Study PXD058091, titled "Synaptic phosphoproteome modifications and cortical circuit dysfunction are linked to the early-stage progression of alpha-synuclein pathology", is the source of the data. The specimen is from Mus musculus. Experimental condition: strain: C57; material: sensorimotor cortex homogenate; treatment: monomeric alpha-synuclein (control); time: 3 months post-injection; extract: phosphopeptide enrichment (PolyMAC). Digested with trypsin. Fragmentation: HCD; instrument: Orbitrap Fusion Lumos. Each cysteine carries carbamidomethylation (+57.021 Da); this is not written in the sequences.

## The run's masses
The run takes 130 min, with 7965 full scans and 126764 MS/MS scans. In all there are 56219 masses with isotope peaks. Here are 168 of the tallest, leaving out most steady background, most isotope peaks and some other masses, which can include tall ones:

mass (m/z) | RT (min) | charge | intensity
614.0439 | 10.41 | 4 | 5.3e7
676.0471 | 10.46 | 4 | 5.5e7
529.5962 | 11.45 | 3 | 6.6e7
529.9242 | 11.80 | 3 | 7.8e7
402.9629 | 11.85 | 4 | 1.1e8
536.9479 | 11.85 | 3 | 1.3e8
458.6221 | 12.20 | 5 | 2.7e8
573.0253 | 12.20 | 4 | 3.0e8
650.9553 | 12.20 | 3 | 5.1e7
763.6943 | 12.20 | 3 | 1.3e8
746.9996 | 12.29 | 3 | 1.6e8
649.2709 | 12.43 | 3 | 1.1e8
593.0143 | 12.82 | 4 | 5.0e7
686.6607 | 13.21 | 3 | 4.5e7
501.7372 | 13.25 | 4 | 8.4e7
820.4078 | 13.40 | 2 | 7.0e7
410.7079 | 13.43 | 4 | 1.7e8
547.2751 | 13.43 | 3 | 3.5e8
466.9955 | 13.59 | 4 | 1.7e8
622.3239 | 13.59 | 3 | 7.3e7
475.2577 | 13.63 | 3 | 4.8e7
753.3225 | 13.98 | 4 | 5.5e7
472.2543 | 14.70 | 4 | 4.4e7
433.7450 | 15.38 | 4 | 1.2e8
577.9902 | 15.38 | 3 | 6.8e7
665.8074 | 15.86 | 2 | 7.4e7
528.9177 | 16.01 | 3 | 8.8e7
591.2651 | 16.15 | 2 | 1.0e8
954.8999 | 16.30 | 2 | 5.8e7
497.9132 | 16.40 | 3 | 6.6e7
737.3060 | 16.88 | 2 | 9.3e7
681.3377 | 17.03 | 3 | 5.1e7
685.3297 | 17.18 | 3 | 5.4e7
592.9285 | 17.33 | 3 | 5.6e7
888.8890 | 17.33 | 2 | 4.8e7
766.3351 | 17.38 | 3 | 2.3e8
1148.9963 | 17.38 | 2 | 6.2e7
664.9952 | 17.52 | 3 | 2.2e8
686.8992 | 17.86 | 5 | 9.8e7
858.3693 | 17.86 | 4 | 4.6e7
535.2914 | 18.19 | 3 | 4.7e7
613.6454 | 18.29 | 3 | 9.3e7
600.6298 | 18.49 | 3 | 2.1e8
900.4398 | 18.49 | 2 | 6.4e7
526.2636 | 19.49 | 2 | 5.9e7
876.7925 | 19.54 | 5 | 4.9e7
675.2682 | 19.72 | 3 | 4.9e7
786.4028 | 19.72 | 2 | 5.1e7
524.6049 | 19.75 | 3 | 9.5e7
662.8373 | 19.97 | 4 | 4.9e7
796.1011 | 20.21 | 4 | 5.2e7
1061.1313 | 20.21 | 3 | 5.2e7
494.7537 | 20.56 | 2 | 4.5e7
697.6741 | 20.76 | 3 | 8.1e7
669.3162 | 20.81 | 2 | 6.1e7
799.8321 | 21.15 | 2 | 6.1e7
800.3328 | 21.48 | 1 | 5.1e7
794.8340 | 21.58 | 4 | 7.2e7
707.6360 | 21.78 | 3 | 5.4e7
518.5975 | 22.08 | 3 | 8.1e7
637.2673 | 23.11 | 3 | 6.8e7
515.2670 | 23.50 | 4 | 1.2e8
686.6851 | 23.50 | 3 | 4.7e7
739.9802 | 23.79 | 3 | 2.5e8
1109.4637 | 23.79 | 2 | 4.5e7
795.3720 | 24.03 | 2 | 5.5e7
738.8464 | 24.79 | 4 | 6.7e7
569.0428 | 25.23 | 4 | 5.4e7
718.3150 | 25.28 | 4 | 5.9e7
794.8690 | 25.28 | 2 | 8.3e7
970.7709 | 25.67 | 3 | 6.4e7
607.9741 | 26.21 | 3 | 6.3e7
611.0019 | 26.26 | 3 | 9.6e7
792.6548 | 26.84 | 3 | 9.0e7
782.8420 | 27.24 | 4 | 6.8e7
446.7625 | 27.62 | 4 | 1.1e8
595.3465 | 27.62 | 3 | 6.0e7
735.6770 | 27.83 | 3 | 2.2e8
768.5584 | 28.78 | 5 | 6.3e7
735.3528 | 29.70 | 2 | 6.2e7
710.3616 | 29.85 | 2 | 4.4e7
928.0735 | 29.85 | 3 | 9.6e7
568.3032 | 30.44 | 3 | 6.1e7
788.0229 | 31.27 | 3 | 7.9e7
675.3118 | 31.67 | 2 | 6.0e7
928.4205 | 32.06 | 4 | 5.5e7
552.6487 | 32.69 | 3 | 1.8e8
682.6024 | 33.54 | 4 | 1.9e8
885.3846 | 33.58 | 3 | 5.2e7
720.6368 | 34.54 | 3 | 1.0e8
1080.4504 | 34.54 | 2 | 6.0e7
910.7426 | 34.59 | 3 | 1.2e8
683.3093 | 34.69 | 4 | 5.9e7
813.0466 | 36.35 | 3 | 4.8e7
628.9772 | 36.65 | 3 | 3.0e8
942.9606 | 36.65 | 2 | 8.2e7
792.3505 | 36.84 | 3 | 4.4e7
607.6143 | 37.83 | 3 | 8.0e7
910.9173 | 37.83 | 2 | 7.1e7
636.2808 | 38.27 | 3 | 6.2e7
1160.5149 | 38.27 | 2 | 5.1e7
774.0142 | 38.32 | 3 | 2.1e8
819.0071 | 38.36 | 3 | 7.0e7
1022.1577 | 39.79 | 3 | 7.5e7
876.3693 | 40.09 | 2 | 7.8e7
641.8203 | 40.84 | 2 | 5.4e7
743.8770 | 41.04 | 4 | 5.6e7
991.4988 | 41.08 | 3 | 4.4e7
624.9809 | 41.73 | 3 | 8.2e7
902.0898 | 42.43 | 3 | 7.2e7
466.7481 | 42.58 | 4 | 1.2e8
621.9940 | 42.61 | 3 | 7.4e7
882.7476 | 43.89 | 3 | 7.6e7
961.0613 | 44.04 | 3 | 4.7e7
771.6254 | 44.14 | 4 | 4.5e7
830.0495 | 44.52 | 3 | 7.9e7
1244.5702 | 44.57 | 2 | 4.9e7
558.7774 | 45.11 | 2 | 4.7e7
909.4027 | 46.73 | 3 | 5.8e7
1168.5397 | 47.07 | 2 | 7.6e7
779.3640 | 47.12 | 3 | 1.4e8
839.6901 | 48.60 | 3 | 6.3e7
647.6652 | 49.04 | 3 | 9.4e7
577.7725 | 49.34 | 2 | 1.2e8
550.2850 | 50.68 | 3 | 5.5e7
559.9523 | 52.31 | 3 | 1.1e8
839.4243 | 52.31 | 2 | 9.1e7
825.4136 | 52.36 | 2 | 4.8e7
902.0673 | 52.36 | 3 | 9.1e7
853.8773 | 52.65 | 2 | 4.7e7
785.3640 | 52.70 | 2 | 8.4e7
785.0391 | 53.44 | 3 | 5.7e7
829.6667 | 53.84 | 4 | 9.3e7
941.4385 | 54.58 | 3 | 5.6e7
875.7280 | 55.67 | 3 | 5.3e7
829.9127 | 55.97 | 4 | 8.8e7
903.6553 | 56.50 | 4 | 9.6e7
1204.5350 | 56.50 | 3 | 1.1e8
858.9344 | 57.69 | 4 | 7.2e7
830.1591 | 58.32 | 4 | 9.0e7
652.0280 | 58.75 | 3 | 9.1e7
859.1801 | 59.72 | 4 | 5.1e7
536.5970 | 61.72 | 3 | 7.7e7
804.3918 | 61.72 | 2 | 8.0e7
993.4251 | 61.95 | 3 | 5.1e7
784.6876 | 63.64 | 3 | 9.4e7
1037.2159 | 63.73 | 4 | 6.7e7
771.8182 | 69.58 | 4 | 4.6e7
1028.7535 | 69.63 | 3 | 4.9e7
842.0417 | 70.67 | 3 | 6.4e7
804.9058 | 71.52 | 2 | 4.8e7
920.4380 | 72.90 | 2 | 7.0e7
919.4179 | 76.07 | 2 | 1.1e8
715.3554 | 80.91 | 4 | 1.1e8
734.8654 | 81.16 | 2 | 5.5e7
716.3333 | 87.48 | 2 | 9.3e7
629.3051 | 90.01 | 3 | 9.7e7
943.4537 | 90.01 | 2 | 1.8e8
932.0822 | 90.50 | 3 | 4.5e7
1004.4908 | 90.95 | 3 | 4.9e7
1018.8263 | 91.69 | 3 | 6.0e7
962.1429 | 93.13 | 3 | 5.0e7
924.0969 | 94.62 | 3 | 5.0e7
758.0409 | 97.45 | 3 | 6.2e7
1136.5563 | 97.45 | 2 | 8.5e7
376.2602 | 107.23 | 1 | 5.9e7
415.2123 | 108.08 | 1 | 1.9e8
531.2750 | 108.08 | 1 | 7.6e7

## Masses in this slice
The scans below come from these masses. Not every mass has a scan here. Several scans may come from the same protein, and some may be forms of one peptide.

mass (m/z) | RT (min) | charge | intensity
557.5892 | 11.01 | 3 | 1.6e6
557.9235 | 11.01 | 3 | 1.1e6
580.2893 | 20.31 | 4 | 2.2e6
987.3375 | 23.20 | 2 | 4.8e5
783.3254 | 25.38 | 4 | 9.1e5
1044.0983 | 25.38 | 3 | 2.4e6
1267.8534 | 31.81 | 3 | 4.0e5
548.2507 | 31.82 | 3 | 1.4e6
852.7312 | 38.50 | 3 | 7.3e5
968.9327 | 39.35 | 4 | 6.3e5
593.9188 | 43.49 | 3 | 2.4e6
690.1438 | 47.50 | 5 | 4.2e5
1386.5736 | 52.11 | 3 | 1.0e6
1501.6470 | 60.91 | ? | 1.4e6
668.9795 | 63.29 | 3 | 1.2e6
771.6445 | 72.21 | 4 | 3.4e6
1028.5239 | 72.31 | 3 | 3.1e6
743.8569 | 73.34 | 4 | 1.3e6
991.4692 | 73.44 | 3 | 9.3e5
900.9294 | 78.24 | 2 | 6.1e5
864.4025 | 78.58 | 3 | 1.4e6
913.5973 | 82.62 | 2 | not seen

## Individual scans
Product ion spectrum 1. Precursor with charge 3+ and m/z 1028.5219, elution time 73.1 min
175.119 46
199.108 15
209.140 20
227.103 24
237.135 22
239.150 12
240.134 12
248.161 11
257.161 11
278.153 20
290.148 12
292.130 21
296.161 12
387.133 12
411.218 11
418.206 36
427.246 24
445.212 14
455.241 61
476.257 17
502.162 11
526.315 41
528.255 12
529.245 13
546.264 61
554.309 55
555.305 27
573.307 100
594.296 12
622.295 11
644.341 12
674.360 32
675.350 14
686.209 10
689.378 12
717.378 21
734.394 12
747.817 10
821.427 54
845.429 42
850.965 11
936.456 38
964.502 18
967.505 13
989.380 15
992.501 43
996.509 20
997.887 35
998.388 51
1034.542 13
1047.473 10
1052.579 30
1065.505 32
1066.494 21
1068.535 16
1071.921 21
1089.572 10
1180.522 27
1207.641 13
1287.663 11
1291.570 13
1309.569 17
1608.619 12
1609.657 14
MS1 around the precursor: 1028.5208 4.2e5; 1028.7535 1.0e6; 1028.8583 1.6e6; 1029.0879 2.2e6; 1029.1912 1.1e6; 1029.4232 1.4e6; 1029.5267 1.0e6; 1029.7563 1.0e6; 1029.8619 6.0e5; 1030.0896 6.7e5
Suggested sequence: KQELANSSDVTLPDRPLS[+79.9663]PPLTAPPTMK
Match confidence: tentative, 50%
Explained peaks: y(5) at 573.307, y(10) at 1052.579, y(2) at 278.153, y(4) at 476.257, b(18)-H3PO4^2 at 967.505, b(10)-NH3^2 at 528.255, y(6) at 644.341, b(2)-NH3 at 240.134, b(2)-H2O at 239.150, b(2) at 257.161

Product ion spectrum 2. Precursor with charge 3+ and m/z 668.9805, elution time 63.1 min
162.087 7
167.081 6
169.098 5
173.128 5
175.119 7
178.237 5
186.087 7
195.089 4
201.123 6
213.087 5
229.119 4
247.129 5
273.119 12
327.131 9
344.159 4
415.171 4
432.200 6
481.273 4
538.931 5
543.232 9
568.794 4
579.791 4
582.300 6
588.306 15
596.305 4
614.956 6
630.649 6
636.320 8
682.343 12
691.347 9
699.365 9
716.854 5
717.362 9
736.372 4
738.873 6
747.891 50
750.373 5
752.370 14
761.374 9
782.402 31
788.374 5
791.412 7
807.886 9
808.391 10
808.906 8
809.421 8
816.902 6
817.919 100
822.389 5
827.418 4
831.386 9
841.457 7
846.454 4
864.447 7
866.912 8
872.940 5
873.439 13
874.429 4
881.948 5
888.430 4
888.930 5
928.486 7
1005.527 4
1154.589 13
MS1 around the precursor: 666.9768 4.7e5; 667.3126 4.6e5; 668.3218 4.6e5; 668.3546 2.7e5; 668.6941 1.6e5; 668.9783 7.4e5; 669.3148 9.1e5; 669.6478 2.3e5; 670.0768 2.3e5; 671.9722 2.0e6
Suggested sequence: SGQAS[+79.9663]PSRPESPRPPFDL
Match confidence: firm, 99%
Explained peaks: y(15)-H3PO4^2 at 817.919, y(13)^2 at 747.891, y(14)-H3PO4^2 at 782.402, y(5) at 588.306, y(10) at 1154.589, b(3) at 273.119, b(4)-NH3 at 327.131, y(14)^2 at 831.386, y(12)^2 at 699.365, y(15)^2 at 866.912, p-H3PO4^3 at 636.320, y(8) at 928.486, int. GQ at 186.087, y(7) at 841.457, y(13)-H2O^2 at 738.873, y(16)-H3PO4^2 at 881.948, b(17)-H3PO4^2+i at 888.930, y(2) at 247.129, y(14)-H2O^2 at 822.389, y(10)-H2O^2 at 568.794, b(4) at 344.159, y(2)-H2O at 229.119, b(17)-H3PO4^2 at 888.430

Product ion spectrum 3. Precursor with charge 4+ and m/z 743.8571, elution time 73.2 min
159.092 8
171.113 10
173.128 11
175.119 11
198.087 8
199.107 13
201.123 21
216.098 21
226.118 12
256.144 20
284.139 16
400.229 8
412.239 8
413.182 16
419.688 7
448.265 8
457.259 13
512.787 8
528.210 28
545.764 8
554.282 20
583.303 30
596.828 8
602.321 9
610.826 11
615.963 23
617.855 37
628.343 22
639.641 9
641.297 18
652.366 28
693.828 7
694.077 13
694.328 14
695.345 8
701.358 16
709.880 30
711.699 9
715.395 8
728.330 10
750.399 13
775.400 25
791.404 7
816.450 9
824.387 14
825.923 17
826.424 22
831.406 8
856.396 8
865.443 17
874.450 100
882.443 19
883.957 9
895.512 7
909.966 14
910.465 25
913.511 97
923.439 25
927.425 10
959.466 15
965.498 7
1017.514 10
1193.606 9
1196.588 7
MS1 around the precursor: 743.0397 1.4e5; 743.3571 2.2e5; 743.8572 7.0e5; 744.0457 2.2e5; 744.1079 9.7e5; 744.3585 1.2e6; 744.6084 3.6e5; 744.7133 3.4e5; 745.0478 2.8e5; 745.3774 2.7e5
Suggested sequence: LSPWEDLSQAPTMDS[+79.9663]PLEKNPRPAGR
Match confidence: firm, 99%
Explained peaks: y(16)-H3PO4^2 at 874.450, y(11)^2 at 617.855, y(13)-H3PO4^2 at 709.880, int. PWED at 528.210, y(12)-H3PO4^2 at 652.366, y(16)^2 at 923.439, y(17)-H3PO4^2+i at 910.465, y(14)-H3PO4^2 at 775.400, y(16)^3 at 615.963, y(15)-H3PO4^2+i at 826.424, int. SQ at 216.098, b(2) at 201.123, int. PW-CO at 256.144, int. PWEDL at 641.297, y(15)-H3PO4^2 at 825.923, int. PWE at 413.182, int. PW at 284.139, y(12)^2 at 701.358, y(17)-H3PO4^2 at 909.966, y(24)^4+2i at 694.328, y(14)^2 at 824.387, y(7)-NH3 at 750.399, y(24)^4+i at 694.077, int. PT at 199.107, int. PAG at 226.118, a(2) at 173.128, y(1) at 175.119, b(6) at 728.330, y(19)-H3PO4^2 at 1017.514, int. PT-CO at 171.113, y(17)^3 at 639.641, y(11)^3 at 412.239, y(9)^2 at 512.787, y(8)^2 at 448.265, imm. W at 159.092, int. SQ-H2O at 198.087, y(4) at 400.229, y(24)^4 at 693.828

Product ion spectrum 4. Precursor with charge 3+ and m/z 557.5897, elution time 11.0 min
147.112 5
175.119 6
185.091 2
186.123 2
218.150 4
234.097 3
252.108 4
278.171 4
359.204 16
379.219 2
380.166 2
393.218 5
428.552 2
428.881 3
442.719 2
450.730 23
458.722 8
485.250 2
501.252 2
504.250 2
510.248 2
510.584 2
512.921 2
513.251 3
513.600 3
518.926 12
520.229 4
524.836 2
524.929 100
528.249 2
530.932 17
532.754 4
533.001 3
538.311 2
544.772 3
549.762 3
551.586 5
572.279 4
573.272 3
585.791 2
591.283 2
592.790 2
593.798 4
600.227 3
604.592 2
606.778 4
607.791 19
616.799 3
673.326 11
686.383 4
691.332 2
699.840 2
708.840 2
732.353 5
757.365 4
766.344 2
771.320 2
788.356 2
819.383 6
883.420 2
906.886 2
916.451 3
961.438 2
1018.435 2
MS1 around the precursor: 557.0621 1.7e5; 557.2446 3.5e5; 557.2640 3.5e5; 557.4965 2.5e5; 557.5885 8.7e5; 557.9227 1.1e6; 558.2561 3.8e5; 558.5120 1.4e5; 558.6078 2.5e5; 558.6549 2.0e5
Suggested sequence: RRLETEDTSGS[+79.9663]PSR
Match confidence: firm, 98%
Explained peaks: p-H3PO4^3 at 524.929, b(7)^2 at 450.730, b(11)-H3PO4^2 at 607.791, y(3) at 359.204, y(7)-H3PO4 at 673.326, y(1) at 175.119, p-H2O^3 at 551.586, b(6)^2 at 393.218, b(4)^2 at 278.171, y(6)-H3PO4 at 572.279, b(10)^2 at 573.272, b(9)^2 at 544.772, y(5)-H3PO4 at 485.250, b(13)-H3PO4^2 at 699.840, y(13)-H3PO4^2 at 708.840, b(8)^2 at 501.252, int. PS at 185.091, y(8)-H3PO4 at 788.356, b(7)-NH3 at 883.420, b(4)-NH3 at 538.311, y(10)-H3PO4 at 1018.435

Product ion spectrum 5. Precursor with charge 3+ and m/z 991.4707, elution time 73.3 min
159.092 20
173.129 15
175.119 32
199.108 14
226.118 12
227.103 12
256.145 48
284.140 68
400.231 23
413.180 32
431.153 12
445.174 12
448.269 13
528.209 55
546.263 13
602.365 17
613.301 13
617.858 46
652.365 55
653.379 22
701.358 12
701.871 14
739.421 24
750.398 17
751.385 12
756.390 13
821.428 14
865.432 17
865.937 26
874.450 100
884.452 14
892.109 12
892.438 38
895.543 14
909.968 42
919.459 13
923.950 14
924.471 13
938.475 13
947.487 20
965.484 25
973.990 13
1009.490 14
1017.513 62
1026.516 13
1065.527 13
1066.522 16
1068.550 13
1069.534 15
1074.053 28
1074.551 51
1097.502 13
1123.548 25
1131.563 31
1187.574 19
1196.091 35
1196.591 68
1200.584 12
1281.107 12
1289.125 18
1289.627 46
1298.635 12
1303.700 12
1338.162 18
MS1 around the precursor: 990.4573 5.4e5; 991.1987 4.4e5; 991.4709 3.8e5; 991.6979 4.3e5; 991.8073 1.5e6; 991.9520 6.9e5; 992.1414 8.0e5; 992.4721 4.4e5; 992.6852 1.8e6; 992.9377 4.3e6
The same neutral mass as scan 3, in a different charge state and at about the same time. Recurring here: that scan's y(1), y(4), y(8)^2, y(11)^2 and y(12)^2.
Suggested sequence: LSPWEDLSQAPTMDS[+79.9663]PLEKNPRPAGR
Match confidence: firm, 99%
Explained peaks: y(16)-H3PO4^2 at 874.450, int. PW at 284.140, y(22)-H3PO4^2+i at 1196.591, y(19)-H3PO4^2 at 1017.513, y(12)-H3PO4^2 at 652.365, int. PWED at 528.209, y(20)-H3PO4^2+i at 1074.551, int. PW-CO at 256.145, y(11)^2 at 617.858, y(23)-H3PO4^2+i at 1289.627, y(17)-H3PO4^2 at 909.968, y(22)-H3PO4^2 at 1196.091, y(1) at 175.119, y(21)-H3PO4^2 at 1131.563, y(20)-H3PO4^2 at 1074.053, y(4) at 400.231, y(6) at 653.379, imm. W at 159.092, y(23)-H3PO4^2 at 1289.125, y(7)-NH3 at 750.398, y(19)^2 at 1066.522, a(2) at 173.129, int. PT at 199.108, y(8) at 895.543, y(8)^2 at 448.269, b(5) at 613.301, y(18)-H3PO4^2 at 973.990, int. PAG at 226.118, y(12)^2 at 701.358

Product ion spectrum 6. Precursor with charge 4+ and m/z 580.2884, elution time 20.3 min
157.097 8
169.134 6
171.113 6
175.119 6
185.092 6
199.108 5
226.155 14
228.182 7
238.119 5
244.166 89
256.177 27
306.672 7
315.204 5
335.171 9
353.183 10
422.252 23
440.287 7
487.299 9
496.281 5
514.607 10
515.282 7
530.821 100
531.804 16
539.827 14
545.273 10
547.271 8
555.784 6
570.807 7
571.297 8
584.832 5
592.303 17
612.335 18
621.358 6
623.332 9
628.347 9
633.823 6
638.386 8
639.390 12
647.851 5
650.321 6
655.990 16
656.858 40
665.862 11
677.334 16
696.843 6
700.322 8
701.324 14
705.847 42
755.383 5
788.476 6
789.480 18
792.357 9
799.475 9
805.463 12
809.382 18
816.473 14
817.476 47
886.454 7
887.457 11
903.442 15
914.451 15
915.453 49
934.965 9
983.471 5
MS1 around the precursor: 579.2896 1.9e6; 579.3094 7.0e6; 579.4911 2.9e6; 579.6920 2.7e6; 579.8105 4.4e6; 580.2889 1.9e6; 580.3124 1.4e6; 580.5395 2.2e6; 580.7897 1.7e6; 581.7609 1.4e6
Suggested sequence: PGPTPSGTNVGSSGRS[+79.9663]PSKAVAAR
Match confidence: fair, 70%
Alternatives: PGPTPSGTNVGSS[+79.9663]GRSPSKAVAAR (speculative, 15%)
Too few site-determining ions to place the modification firmly.
Explained peaks (best match): y(14)^2 at 705.847, y(14)-H3PO4^2 at 656.858, b(9) at 809.382, y(20)^3 at 655.990, y(13)^2 at 677.334, b(4) at 353.183, y(5) at 487.299, y(8) at 799.475, b(4)-H2O at 335.171, y(13)-H3PO4^2 at 628.347, b(9)-NH3 at 792.357, y(1) at 175.119, y(14)-H2O^2 at 696.843, y(12)^2 at 633.823, y(12)-H3PO4^2 at 584.832, y(15)^2 at 755.383

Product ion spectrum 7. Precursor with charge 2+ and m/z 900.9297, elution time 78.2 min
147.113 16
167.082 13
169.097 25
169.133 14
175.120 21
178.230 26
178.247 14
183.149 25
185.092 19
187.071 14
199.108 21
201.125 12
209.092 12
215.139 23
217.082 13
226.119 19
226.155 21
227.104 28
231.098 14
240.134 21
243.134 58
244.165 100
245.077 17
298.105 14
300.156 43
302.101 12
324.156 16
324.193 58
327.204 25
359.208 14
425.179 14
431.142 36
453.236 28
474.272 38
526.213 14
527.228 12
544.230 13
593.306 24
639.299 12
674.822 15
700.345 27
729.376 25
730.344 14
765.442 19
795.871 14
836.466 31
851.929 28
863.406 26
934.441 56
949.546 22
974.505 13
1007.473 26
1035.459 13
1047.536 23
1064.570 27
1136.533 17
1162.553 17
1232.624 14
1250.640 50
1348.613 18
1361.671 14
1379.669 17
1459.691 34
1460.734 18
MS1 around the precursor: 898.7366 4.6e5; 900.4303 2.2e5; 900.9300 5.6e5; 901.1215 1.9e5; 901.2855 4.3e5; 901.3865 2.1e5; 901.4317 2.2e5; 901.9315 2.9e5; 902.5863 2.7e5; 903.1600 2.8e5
Suggested sequence: [-17.0265]-QVLEGEDIAYKFT[+79.9663]PK
Match confidence: firm, 99%
Explained peaks: y(2) at 244.165, int. LE at 243.134, b(3) at 324.193, y(7) at 934.441, y(11)-H3PO4 at 1250.640, int. LEG at 300.156, y(4)-H3PO4 at 474.272, int. EGED at 431.142, b(13)-H3PO4 at 1459.691, y(7)-H3PO4 at 836.466, b(4) at 453.236, p-H3PO4^2 at 851.929, y(9)-H3PO4 at 1064.570, y(5) at 700.345, y(6) at 863.406, y(3)-H3PO4 at 327.204, int. LE-CO at 215.139, y(8) at 1047.536, y(8)-H3PO4 at 949.546, y(2)-H2O at 226.155, y(6)-H3PO4 at 765.442, y(11) at 1348.613, int. ED at 245.077, y(9) at 1162.553, y(12)-H3PO4 at 1379.669, y(1) at 147.113, y(11)^2 at 674.822, y(3) at 425.179, y(13)^2 at 795.871, int. EG at 187.071, int. ED-CO at 217.082, b(6) at 639.299, int. GED at 302.101

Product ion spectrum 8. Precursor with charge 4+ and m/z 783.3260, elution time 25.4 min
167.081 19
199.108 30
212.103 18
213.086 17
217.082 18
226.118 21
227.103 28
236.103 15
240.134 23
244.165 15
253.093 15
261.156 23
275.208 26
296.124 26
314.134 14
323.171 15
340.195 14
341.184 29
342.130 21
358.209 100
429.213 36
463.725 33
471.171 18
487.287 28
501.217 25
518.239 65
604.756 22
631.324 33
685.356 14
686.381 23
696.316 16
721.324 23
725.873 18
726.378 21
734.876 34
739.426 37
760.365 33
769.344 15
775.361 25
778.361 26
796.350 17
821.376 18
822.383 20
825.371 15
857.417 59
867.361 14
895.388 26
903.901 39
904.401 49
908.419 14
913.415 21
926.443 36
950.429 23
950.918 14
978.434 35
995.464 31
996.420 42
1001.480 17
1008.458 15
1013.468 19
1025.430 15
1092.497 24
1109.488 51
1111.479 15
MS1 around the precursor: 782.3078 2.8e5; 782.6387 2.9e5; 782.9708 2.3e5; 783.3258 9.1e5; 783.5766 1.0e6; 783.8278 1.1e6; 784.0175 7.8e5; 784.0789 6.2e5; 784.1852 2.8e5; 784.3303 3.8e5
Suggested sequence: TPDGGHSSQEIKSETSS[+79.9663]NPSS[+79.9663]PEICPNK
Match confidence: fair, 65%
Alternatives: TPDGGHSSQEIKSETS[+79.9663]SNPSS[+79.9663]PEICPNK (speculative, 15%); TPDGGHSSQEIKSET[+79.9663]SSNPSS[+79.9663]PEICPNK (speculative, 10%); TPDGGHSSQEIKS[+79.9663]ETSSNPSS[+79.9663]PEICPNK (speculative, 5%)
Too few site-determining ions to place the modification firmly.
Explained peaks (best match): y(3) at 358.209, y(4) at 518.239, y(7) at 857.417, b(11) at 1109.488, y(8)-H3PO4 at 926.443, y(7)^2 at 429.213, y(6) at 760.365, y(5) at 631.324, y(8)-H3PO4^2 at 463.725, b(2) at 199.108, y(3)-NH3 at 341.184, int. PE at 227.103, b(3)-H2O at 296.124, y(4)-NH3 at 501.217, y(2) at 261.156, y(10)^2 at 604.756, y(9)-H3PO4 at 1013.468, b(16)^2 at 821.376, int. SE at 217.082, int. NP at 212.103, int. PD at 213.086, b(15)-NH3^2 at 769.344, b(9) at 867.361, b(3) at 314.134

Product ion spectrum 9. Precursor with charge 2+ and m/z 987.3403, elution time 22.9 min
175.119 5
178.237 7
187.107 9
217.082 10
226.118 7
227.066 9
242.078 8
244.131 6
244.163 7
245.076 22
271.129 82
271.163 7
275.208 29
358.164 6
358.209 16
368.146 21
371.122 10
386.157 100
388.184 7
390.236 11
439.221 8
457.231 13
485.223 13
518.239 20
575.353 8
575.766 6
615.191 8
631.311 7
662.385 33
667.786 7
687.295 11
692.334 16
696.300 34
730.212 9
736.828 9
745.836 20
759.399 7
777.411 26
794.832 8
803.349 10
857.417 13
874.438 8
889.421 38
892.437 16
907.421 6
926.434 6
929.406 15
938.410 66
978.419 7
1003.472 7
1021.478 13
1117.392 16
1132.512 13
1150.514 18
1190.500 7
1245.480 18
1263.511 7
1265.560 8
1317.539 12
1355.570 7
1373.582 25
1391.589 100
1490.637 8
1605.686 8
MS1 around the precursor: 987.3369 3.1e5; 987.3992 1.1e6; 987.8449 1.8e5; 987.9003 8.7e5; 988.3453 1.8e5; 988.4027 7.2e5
Suggested sequence: SETS[+79.9663]S[+79.9663]NPSS[+79.9663]PEICPNK
Match confidence: speculative, 20%
Alternatives: SET[+79.9663]SS[+79.9663]NPSS[+79.9663]PEICPNK (speculative, 10%); SETSS[+79.9663]NPS[+79.9663]S[+79.9663]PEICPNK (speculative, 5%); S[+79.9663]ETSS[+79.9663]NPSS[+79.9663]PEICPNK (speculative, 5%)
Too few site-determining ions to place the modification firmly.
Explained peaks (best match): y(4) at 518.239, y(3) at 358.209, y(7) at 857.417, b(2) at 217.082, y(10)-H2O at 1190.500, y(2)-NH3 at 244.131, y(8)-H3PO4 at 926.434

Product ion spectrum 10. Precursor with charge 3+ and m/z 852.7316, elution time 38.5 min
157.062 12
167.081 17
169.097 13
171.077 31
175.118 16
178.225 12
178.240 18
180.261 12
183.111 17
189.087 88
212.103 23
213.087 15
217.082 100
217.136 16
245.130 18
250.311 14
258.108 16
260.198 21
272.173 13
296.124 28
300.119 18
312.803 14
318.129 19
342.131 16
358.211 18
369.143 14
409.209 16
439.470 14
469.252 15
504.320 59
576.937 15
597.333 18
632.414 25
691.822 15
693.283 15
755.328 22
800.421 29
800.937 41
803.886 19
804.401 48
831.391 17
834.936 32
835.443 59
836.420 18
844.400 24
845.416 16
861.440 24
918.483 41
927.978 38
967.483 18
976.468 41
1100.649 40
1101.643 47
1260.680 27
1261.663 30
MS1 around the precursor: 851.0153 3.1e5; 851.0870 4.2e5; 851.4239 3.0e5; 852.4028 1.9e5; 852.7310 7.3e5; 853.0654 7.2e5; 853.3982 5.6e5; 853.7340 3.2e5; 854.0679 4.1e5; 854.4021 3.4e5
Suggested sequence: SETSSNPSS[+79.9663]PEICPNKEKPFIK
Match confidence: fair, 75%
Alternatives: SETSSNPS[+79.9663]SPEICPNKEKPFIK (speculative, 5%)
Too few site-determining ions to place the modification firmly.
Explained peaks (best match): b(2) at 217.082, a(2) at 189.087, y(14)-H3PO4^2+i at 835.443, y(4) at 504.320, y(9)+i at 1101.643, y(9) at 1100.649, y(14)-H3PO4^2 at 834.936, y(10) at 1260.680, y(5) at 632.414, y(2) at 260.198, b(3) at 318.129, int. PFI at 358.211, int. PNKEK at 597.333, b(3)-H2O at 300.119

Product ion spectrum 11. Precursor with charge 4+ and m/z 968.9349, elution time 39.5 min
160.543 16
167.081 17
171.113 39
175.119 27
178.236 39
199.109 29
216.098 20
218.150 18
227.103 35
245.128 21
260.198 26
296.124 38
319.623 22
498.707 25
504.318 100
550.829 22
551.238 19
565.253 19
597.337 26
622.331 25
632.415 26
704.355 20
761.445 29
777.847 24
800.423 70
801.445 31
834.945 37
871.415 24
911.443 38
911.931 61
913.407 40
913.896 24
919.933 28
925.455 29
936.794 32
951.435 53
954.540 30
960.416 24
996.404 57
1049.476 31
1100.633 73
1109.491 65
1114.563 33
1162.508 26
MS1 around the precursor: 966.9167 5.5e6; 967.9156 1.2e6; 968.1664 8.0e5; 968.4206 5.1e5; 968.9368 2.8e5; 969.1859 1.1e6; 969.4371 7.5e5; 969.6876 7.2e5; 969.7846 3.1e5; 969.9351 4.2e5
Suggested sequence: TPDGGHSSQEIKSETSSNPS[+79.9663]S[+79.9663]PEICPNKEKPFIK
Match confidence: speculative, 25%
Alternatives: TPDGGHSSQEIKSETSS[+79.9663]NPSS[+79.9663]PEICPNKEKPFIK (speculative, 20%); TPDGGHSSQEIKSETS[+79.9663]SNPSS[+79.9663]PEICPNKEKPFIK (speculative, 20%); TPDGGHSSQEIKS[+79.9663]ETSSNPSS[+79.9663]PEICPNKEKPFIK (speculative, 10%)
Too few site-determining ions to place the modification firmly.
Explained peaks (best match): y(4) at 504.318, b(11) at 1109.491, b(10) at 996.404, b(18)-NH3^2 at 913.407, a(2) at 171.113, b(3)-H2O at 296.124, y(14)-H3PO4^2 at 834.945, int. PE at 227.103, b(2) at 199.109, y(5) at 632.415, y(2) at 260.198, int. PNKEK at 597.337, b(10)^2 at 498.707, y(10)-NH3^2 at 622.331, b(15)^2 at 777.847, y(9)^2 at 550.829, int. PF at 245.128, int. SQ at 216.098

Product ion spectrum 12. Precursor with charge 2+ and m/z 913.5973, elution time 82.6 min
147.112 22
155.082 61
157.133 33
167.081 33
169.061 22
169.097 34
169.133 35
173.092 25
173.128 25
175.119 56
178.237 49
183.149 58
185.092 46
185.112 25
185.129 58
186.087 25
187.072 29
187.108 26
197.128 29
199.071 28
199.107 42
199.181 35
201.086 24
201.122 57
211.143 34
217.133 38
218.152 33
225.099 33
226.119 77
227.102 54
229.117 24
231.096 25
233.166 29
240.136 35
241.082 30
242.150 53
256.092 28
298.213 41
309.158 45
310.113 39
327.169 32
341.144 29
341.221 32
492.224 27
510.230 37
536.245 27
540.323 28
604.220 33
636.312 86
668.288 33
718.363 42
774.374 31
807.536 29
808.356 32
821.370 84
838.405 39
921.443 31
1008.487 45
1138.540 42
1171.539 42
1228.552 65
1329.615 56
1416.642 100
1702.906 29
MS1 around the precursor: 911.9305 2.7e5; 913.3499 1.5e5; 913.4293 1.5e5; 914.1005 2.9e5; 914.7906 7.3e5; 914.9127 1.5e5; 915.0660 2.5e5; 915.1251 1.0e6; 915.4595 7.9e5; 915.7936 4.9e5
Suggested sequence: not identified

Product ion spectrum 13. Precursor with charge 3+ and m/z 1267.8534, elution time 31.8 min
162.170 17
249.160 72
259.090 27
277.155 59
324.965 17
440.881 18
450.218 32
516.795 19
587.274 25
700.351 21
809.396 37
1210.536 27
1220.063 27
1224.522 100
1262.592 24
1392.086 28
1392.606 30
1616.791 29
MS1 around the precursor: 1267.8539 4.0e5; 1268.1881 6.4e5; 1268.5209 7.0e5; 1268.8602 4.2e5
Suggested sequence: IYYSEETSS[+79.9663]DQGNEDEEEPKEASSSTELHSSEK
Match confidence: speculative, 15%
Alternatives: IYYSEETS[+79.9663]SDQGNEDEEEPKEASSSTELHSSEK (speculative, 15%); IYYS[+79.9663]EETSSDQGNEDEEEPKEASSSTELHSSEK (speculative, 15%); IYYSEET[+79.9663]SSDQGNEDEEEPKEASSSTELHSSEK (speculative, 10%)
Too few site-determining ions to place the modification firmly.
Explained peaks (best match): a(2) at 249.160, b(2) at 277.155, y(4) at 450.218, y(15) at 1616.791, int. EE at 259.090, y(5) at 587.274, y(12) at 1262.592, y(6) at 700.351

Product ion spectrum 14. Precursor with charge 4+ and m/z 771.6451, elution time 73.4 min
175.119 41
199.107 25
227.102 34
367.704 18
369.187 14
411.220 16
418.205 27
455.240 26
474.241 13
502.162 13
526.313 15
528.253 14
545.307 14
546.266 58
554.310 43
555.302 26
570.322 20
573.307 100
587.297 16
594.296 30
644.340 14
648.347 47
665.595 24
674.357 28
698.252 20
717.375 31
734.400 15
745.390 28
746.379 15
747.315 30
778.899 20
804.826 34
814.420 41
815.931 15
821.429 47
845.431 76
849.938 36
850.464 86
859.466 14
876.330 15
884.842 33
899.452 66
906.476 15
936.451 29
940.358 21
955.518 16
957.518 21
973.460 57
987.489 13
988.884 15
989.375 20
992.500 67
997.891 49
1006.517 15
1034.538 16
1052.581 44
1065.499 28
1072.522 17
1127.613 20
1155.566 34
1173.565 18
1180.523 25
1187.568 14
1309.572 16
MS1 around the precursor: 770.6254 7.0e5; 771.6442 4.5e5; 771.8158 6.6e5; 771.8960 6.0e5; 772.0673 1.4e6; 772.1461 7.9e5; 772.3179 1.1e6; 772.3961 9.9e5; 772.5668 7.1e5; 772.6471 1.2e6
Suggested sequence: KQELANSSDVTLPDRPLS[+79.9663]PPLTAPPTMK
Match confidence: good, 90%
Explained peaks: y(5) at 573.307, y(16)-H3PO4^2 at 850.464, y(16)^2 at 899.452, b(9) at 973.460, y(10) at 1052.581, b(11)-H2O at 1155.566, y(7) at 745.390, y(5)-H2O at 555.302, y(18)-H3PO4^2 at 957.518, b(5) at 570.322, b(11) at 1173.565, b(10) at 1072.522, y(9) at 955.518, b(11)^2 at 587.297, y(18)^2 at 1006.517, y(6) at 644.340, b(10)-NH3^2 at 528.253, int. PDR at 369.187

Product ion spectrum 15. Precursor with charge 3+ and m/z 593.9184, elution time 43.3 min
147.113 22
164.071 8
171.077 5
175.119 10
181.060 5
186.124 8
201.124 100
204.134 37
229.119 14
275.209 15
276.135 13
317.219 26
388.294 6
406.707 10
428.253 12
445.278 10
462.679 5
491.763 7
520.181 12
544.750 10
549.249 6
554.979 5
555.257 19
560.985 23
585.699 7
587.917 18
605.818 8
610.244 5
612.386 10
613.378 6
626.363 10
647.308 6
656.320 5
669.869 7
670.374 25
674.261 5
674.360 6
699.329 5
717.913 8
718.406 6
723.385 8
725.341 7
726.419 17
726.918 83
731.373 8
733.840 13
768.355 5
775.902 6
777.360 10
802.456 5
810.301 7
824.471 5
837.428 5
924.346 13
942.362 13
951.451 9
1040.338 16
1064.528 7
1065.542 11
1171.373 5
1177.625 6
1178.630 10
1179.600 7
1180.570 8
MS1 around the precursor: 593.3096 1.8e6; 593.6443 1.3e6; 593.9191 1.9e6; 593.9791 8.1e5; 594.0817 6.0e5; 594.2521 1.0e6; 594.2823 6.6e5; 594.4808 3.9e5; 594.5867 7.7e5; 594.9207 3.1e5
Suggested sequence: QSS[+79.9663]SSRDDNMFQIGK
Match confidence: fair, 80%
Alternatives: QSSS[+79.9663]SRDDNMFQIGK (speculative, 5%); QS[+79.9663]SSSRDDNMFQIGK (speculative, 5%)
Too few site-determining ions to place the modification firmly.
Explained peaks (best match): y(2) at 204.134, y(3) at 317.219, y(1) at 147.113, p-H2O^3 at 587.917, b(9)-NH3 at 1040.338, y(13)-H3PO4^2 at 733.840, y(4)-NH3 at 428.253, b(9)-H2O^2 at 520.181, y(4) at 445.278, y(14)-H3PO4^2 at 777.360, y(6) at 723.385, y(2)-H2O at 186.124, b(10)-H2O^2 at 585.699, y(12)^2 at 699.329, b(10)-NH3 at 1171.373, y(7) at 837.428

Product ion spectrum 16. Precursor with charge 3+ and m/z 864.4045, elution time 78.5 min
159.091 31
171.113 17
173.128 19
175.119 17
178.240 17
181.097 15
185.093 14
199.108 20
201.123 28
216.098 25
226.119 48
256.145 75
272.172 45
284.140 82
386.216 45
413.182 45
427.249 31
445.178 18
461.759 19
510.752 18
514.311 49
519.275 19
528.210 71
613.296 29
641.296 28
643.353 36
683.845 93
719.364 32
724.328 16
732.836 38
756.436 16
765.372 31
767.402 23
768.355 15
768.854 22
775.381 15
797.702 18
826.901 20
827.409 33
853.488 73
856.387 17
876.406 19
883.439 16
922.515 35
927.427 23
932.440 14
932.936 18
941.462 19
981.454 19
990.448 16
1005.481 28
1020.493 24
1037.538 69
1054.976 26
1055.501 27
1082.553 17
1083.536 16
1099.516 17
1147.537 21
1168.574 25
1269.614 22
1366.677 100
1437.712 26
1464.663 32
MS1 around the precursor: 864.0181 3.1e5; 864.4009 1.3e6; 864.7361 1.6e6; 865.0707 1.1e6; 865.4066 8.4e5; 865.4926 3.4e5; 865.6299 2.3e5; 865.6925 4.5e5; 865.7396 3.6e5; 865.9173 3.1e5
Compared with scan 5, the neutral mass is about 381.20 Da lighter. The peaks in common include that scan's b(5) and y(1). Moved by the same mass, divided by the ion's charge: scan 5's y(6) to 272.172 (y(2) here), y(11)^2 to 427.249 (y(7)^2 here), y(12)^2 to 510.752 (y(8)^2 here).
Suggested sequence: LSPWEDLSQAPTMDS[+79.9663]PLEKNPR
Match confidence: firm, 99%
Explained peaks: y(12)-H3PO4 at 1366.677, y(12)-H3PO4^2 at 683.845, int. PW at 284.140, int. PW-CO at 256.145, y(7) at 853.488, int. PWED at 528.210, y(9)-H3PO4 at 1037.538, y(4) at 514.311, y(2) at 272.172, y(3) at 386.216, int. PWE at 413.182, y(12)^2 at 732.836, y(5) at 643.353, y(8)-H3PO4 at 922.515, y(15)-H3PO4^2+i at 827.409, y(13)-H3PO4^2 at 719.364, y(12) at 1464.663, imm. W at 159.091, y(7)^2 at 427.249, b(5) at 613.296, b(2) at 201.123, int. PWEDL at 641.296, y(18)-H3PO4^2 at 1005.481, y(13)-H3PO4 at 1437.712, y(10)-H3PO4 at 1168.574, int. SQ at 216.098, y(8) at 1020.493, y(11)-H3PO4 at 1269.614, y(13)^2+i at 768.854, y(15)-H3PO4^2 at 826.901, int. PT at 199.108, a(2) at 173.128, y(17)-NH3^2 at 981.454, y(8)-H3PO4^2 at 461.759, y(9)-H3PO4^2 at 519.275, y(20)^3 at 797.702, y(16)^2+i at 932.936, y(8)^2 at 510.752, int. PTMD at 445.178, int. PT-CO at 171.113, y(1) at 175.119, y(6) at 756.436, y(12)-NH3^2 at 724.328, y(16)-H3PO4^2 at 883.439, y(13)^2 at 768.355, int. PT-H2O at 181.097, y(16)^2 at 932.440, int. SP at 185.093

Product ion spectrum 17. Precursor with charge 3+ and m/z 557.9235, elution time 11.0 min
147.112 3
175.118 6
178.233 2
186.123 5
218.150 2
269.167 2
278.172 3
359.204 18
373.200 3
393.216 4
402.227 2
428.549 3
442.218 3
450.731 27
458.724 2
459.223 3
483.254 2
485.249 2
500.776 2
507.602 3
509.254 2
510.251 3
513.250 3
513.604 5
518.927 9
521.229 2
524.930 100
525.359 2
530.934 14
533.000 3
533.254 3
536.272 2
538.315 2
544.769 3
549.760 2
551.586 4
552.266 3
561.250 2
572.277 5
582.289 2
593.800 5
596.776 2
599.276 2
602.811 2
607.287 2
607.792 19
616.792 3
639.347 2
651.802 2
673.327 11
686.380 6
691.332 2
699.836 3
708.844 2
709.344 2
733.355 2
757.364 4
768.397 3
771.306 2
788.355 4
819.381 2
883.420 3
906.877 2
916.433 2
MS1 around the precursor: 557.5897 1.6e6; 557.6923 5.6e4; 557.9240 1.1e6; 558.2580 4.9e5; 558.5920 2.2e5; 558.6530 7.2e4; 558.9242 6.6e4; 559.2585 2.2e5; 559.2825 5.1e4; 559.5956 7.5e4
Suggested sequence: RRLETEDTSGS[+79.9663]PSR picked at isotope +1
Match confidence: good, 95%
Explained peaks: p-H3PO4^3 at 524.930, b(7)^2 at 450.731, b(11)-H3PO4^2 at 607.792, y(3) at 359.204, y(7)-H3PO4 at 673.327, y(1) at 175.118, y(6)-H3PO4 at 572.277, b(6)^2 at 393.216, p-H2O^3 at 551.586, y(8)-H3PO4 at 788.355, b(7)-NH3^2 at 442.218, b(4)^2 at 278.172, b(7)-NH3 at 883.420, b(13)-H3PO4^2 at 699.836, b(6)-NH3 at 768.397, b(9)^2 at 544.769, y(13)-H3PO4^2+i at 709.344, y(7) at 771.306, b(4)-NH3 at 538.315, y(5)-H3PO4 at 485.249, y(13)-H3PO4^2 at 708.844, b(4)-H2O^2 at 269.167

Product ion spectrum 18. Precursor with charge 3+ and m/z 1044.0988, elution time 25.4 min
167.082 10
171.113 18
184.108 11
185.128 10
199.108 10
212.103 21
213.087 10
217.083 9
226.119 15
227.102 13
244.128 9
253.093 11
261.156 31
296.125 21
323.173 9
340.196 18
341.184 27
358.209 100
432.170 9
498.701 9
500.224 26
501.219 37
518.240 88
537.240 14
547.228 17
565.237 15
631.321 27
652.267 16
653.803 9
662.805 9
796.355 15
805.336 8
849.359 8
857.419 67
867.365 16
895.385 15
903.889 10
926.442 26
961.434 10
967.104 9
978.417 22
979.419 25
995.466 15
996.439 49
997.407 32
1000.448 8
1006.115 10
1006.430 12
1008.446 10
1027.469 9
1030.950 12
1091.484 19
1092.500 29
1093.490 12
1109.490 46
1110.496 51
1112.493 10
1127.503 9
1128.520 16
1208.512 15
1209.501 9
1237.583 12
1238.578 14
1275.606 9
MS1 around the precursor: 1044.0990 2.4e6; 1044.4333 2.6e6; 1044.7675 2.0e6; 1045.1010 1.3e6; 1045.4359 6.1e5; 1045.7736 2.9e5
Suggested sequence: TPDGGHSSQEIKSETSS[+79.9663]NPSS[+79.9663]PEICPNK
Match confidence: tentative, 40%
Alternatives: TPDGGHSSQEIKS[+79.9663]ETSSNPSS[+79.9663]PEICPNK (speculative, 15%); TPDGGHSSQEIKSETS[+79.9663]SNPSS[+79.9663]PEICPNK (speculative, 15%); TPDGGHSSQEIKSET[+79.9663]SSNPSS[+79.9663]PEICPNK (speculative, 10%)
Too few site-determining ions to place the modification firmly.
Explained peaks (best match): y(3) at 358.209, y(4) at 518.240, y(7) at 857.419, b(11)+i at 1110.496, b(11) at 1109.490, y(4)-NH3 at 501.219, y(2) at 261.156, y(3)-NH3 at 341.184, y(5) at 631.321, y(8)-H3PO4 at 926.442, int. NP at 212.103, b(3)-H2O at 296.125, b(11)-H2O at 1091.484, a(2) at 171.113, y(3)-H2O at 340.196, b(6)-H2O at 547.228, b(7) at 652.267, b(9) at 867.365, b(6) at 565.237, y(10) at 1208.512, a(6) at 537.240, b(12)+i at 1238.578, int. PE at 227.102, b(12) at 1237.583, int. NP-CO at 184.108, b(2) at 199.108, int. PD at 213.087, b(19)-H3PO4^2 at 961.434, y(2)-NH3 at 244.128, b(10)^2 at 498.701, int. SSQE at 432.170, b(13)-H2O^2 at 653.803, int. SE at 217.083, b(13)^2 at 662.805, b(9)-H2O at 849.359

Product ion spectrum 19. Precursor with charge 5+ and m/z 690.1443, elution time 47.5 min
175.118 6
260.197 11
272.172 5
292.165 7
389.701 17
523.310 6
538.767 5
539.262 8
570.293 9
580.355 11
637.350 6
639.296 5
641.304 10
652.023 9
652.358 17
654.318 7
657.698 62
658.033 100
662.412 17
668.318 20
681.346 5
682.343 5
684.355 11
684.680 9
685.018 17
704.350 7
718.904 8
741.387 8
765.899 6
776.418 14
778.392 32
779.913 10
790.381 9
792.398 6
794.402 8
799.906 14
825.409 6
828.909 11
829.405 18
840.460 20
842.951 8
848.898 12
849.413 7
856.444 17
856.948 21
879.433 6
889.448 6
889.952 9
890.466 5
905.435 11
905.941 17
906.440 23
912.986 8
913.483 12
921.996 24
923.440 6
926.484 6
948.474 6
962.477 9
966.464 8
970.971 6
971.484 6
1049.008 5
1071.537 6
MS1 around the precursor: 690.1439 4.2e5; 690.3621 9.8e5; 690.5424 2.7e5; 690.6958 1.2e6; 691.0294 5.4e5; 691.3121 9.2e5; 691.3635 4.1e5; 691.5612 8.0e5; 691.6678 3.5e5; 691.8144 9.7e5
Suggested sequence: LLRQS[+79.9663]PPLAGREEEPGLGDSGIQSTPGSGHAPR
Match confidence: good, 90%
Explained peaks: y(8) at 778.392, b(16)^2+i at 906.440, b(16)-H3PO4^2 at 856.948, b(14)^2+i at 829.405, b(16)^2 at 905.941, y(8)^2 at 389.701, b(17)-H3PO4^2 at 913.483, b(14)^2 at 828.909, b(5)-H3PO4 at 580.355, b(14)-H3PO4^2 at 779.913, b(17)^2 at 962.477, y(11)-NH3^2 at 539.262, y(10) at 966.464, y(1) at 175.118, y(10)-H2O at 948.474, b(21)-H3PO4^2 at 1071.537, y(9) at 879.433, y(2) at 272.172, y(11)-H2O^2 at 538.767, y(7) at 681.346

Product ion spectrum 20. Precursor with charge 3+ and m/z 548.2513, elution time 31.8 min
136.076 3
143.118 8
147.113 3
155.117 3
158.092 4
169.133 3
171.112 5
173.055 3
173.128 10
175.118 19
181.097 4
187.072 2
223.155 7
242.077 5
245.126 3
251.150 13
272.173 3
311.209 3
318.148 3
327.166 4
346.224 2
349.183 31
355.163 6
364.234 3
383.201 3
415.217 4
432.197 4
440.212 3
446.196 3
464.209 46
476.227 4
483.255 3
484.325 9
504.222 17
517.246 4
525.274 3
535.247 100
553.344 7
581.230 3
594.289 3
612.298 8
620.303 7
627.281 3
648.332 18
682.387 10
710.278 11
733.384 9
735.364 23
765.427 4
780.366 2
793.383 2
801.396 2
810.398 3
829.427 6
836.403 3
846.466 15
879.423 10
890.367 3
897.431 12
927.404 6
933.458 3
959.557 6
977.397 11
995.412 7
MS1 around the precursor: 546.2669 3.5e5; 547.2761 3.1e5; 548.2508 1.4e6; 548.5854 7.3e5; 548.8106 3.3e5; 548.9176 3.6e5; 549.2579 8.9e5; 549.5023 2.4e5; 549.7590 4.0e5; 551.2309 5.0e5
Suggested sequence: GDS[+79.9663]LKEPTSIADSSR
Match confidence: firm, 99%
Explained peaks: y(5) at 535.247, y(4) at 464.209, y(3) at 349.183, y(7) at 735.364, y(1) at 175.118, y(6) at 648.332, b(9)-H3PO4 at 897.431, b(9)-H2O at 977.397, b(6) at 710.278, b(6)-H3PO4 at 612.298, b(9) at 995.412, b(4)-H3PO4 at 355.163, b(3)-H3PO4 at 242.077, y(5)-H2O at 517.246, y(1)-NH3 at 158.092, y(8) at 836.403, b(8)-H2O at 890.367, b(5)-H3PO4 at 483.255, y(9) at 933.458, b(5) at 581.230, y(2)-NH3 at 245.126, b(2) at 173.055, b(8)-H3PO4 at 810.398, y(4)-H2O at 446.196, int. AD at 187.072

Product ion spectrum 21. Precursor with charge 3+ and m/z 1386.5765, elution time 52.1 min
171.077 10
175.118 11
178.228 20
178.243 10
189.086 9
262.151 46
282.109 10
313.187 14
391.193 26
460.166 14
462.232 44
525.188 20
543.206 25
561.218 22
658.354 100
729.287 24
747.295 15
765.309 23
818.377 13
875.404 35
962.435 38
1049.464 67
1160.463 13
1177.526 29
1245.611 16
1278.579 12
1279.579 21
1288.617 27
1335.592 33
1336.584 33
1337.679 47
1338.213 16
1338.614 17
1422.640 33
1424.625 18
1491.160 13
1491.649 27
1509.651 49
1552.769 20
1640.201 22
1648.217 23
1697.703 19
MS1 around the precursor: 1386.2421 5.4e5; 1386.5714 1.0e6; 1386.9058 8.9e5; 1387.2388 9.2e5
Suggested sequence: TSSSSEWPSEPSKGNS[+79.9663]LDSDECSLSSGTQSSGCPVAESR picked at isotope +1
Match confidence: speculative, 25%
Alternatives: TSSSSEWPSEPS[+79.9663]KGNSLDSDECSLSSGTQSSGCPVAESR picked at isotope +1 (speculative, 20%); TSSSSEWPSEPSKGNSLDS[+79.9663]DECSLSSGTQSSGCPVAESR picked at isotope +1 (speculative, 20%); TSSSSEWPSEPSKGNSLDSDECS[+79.9663]LSSGTQSSGCPVAESR picked at isotope +1 (speculative, 10%)
Too few site-determining ions to place the modification firmly.
Explained peaks (best match): y(6) at 658.354, y(10) at 1049.464, y(15) at 1509.651, y(2) at 262.151, y(4) at 462.232, y(9) at 962.435, y(8) at 875.404, y(14) at 1422.640, y(13)+i at 1336.584, y(13) at 1335.592, y(11) at 1177.526, y(15)-H2O at 1491.649, y(3) at 391.193, b(7) at 765.309, b(6)-H2O at 561.218, y(12)+i at 1279.579, b(7)-H2O at 747.295, int. PSK at 313.187, y(7) at 818.377, y(29)-H3PO4^2 at 1491.160, y(12) at 1278.579, y(1) at 175.118, b(2)-H2O at 171.077, b(2) at 189.086

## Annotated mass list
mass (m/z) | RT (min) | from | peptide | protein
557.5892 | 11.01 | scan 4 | RRLETEDTSGS[+79.9663]PSR | Lmnb2
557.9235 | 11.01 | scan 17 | RRLETEDTSGS[+79.9663]PSR picked at isotope +1 | Lmnb2
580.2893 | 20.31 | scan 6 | PGPTPSGTNVGSSGRS[+79.9663]PSKAVAAR (site uncertain) | Sec61b
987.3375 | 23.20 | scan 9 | SETS[+79.9663]S[+79.9663]NPSS[+79.9663]PEICPNK (only a guess) | Rap1gap2, if the peptide is right
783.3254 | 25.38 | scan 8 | TPDGGHSSQEIKSETSS[+79.9663]NPSS[+79.9663]PEICPNK (site uncertain) | Rap1gap2
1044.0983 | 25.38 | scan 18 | TPDGGHSSQEIKSETSS[+79.9663]NPSS[+79.9663]PEICPNK (site uncertain) | Rap1gap2
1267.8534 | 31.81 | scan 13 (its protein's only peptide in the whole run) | IYYSEETSS[+79.9663]DQGNEDEEEPKEASSSTELHSSEK (only a guess) | Plcg1, if the peptide is right (rests on one peptide)
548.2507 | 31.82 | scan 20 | GDS[+79.9663]LKEPTSIADSSR | Zdhhc5
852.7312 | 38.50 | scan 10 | SETSSNPSS[+79.9663]PEICPNKEKPFIK (uncertain) | Rap1gap2, if the peptide is right
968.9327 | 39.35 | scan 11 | TPDGGHSSQEIKSETSSNPS[+79.9663]S[+79.9663]PEICPNKEKPFIK (only a guess) | Rap1gap2, if the peptide is right
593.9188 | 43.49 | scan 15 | QSS[+79.9663]SSRDDNMFQIGK (site uncertain) | Sub1
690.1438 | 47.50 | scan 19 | LLRQS[+79.9663]PPLAGREEEPGLGDSGIQSTPGSGHAPR | Zdhhc5
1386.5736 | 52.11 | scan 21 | TSSSSEWPSEPSKGNS[+79.9663]LDSDECSLSSGTQSSGCPVAESR picked at isotope +1 (only a guess) | Tiam2, if the peptide is right
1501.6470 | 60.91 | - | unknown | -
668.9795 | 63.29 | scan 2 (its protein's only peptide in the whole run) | SGQAS[+79.9663]PSRPESPRPPFDL | Dnm1 (or a close relative) (rests on one peptide)
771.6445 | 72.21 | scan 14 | KQELANSSDVTLPDRPLS[+79.9663]PPLTAPPTMK | Rap1gap2
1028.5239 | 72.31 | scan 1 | KQELANSSDVTLPDRPLS[+79.9663]PPLTAPPTMK (uncertain) | Rap1gap2, if the peptide is right
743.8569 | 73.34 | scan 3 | LSPWEDLSQAPTMDS[+79.9663]PLEKNPRPAGR | Plppr2
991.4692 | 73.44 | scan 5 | LSPWEDLSQAPTMDS[+79.9663]PLEKNPRPAGR | Plppr2
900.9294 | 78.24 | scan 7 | [-17.0265]-QVLEGEDIAYKFT[+79.9663]PK | Lmnb2
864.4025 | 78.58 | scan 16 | LSPWEDLSQAPTMDS[+79.9663]PLEKNPR | Plppr2
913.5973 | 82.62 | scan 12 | unknown | -

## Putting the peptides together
- Scans 3, 5 and 16: 2 peptides of Phospholipid phosphatase-related protein type 2 (Plppr2, Q8VCY8). These scans cover residues 298-323 of its 343 residues.
- Scans 4, 7 and 17: 2 peptides of Lamin-B2 (Lmnb2, P21619). These scans cover residues 417-430 and 482-496 of its 596 residues.
- Scans 8, 14 and 18: 2 peptides of Rap1 GTPase-activating protein 2 (Rap1gap2, Q5SVL6). These scans cover residues 9-36 and 574-601 of its 712 residues. Scans 1, 9, 10 and 11 may belong here too.
- Scans 19 and 20: 2 peptides of Palmitoyltransferase ZDHHC5 (Zdhhc5, Q8VDZ4). These scans cover residues 378-392 and 550-582 of its 715 residues.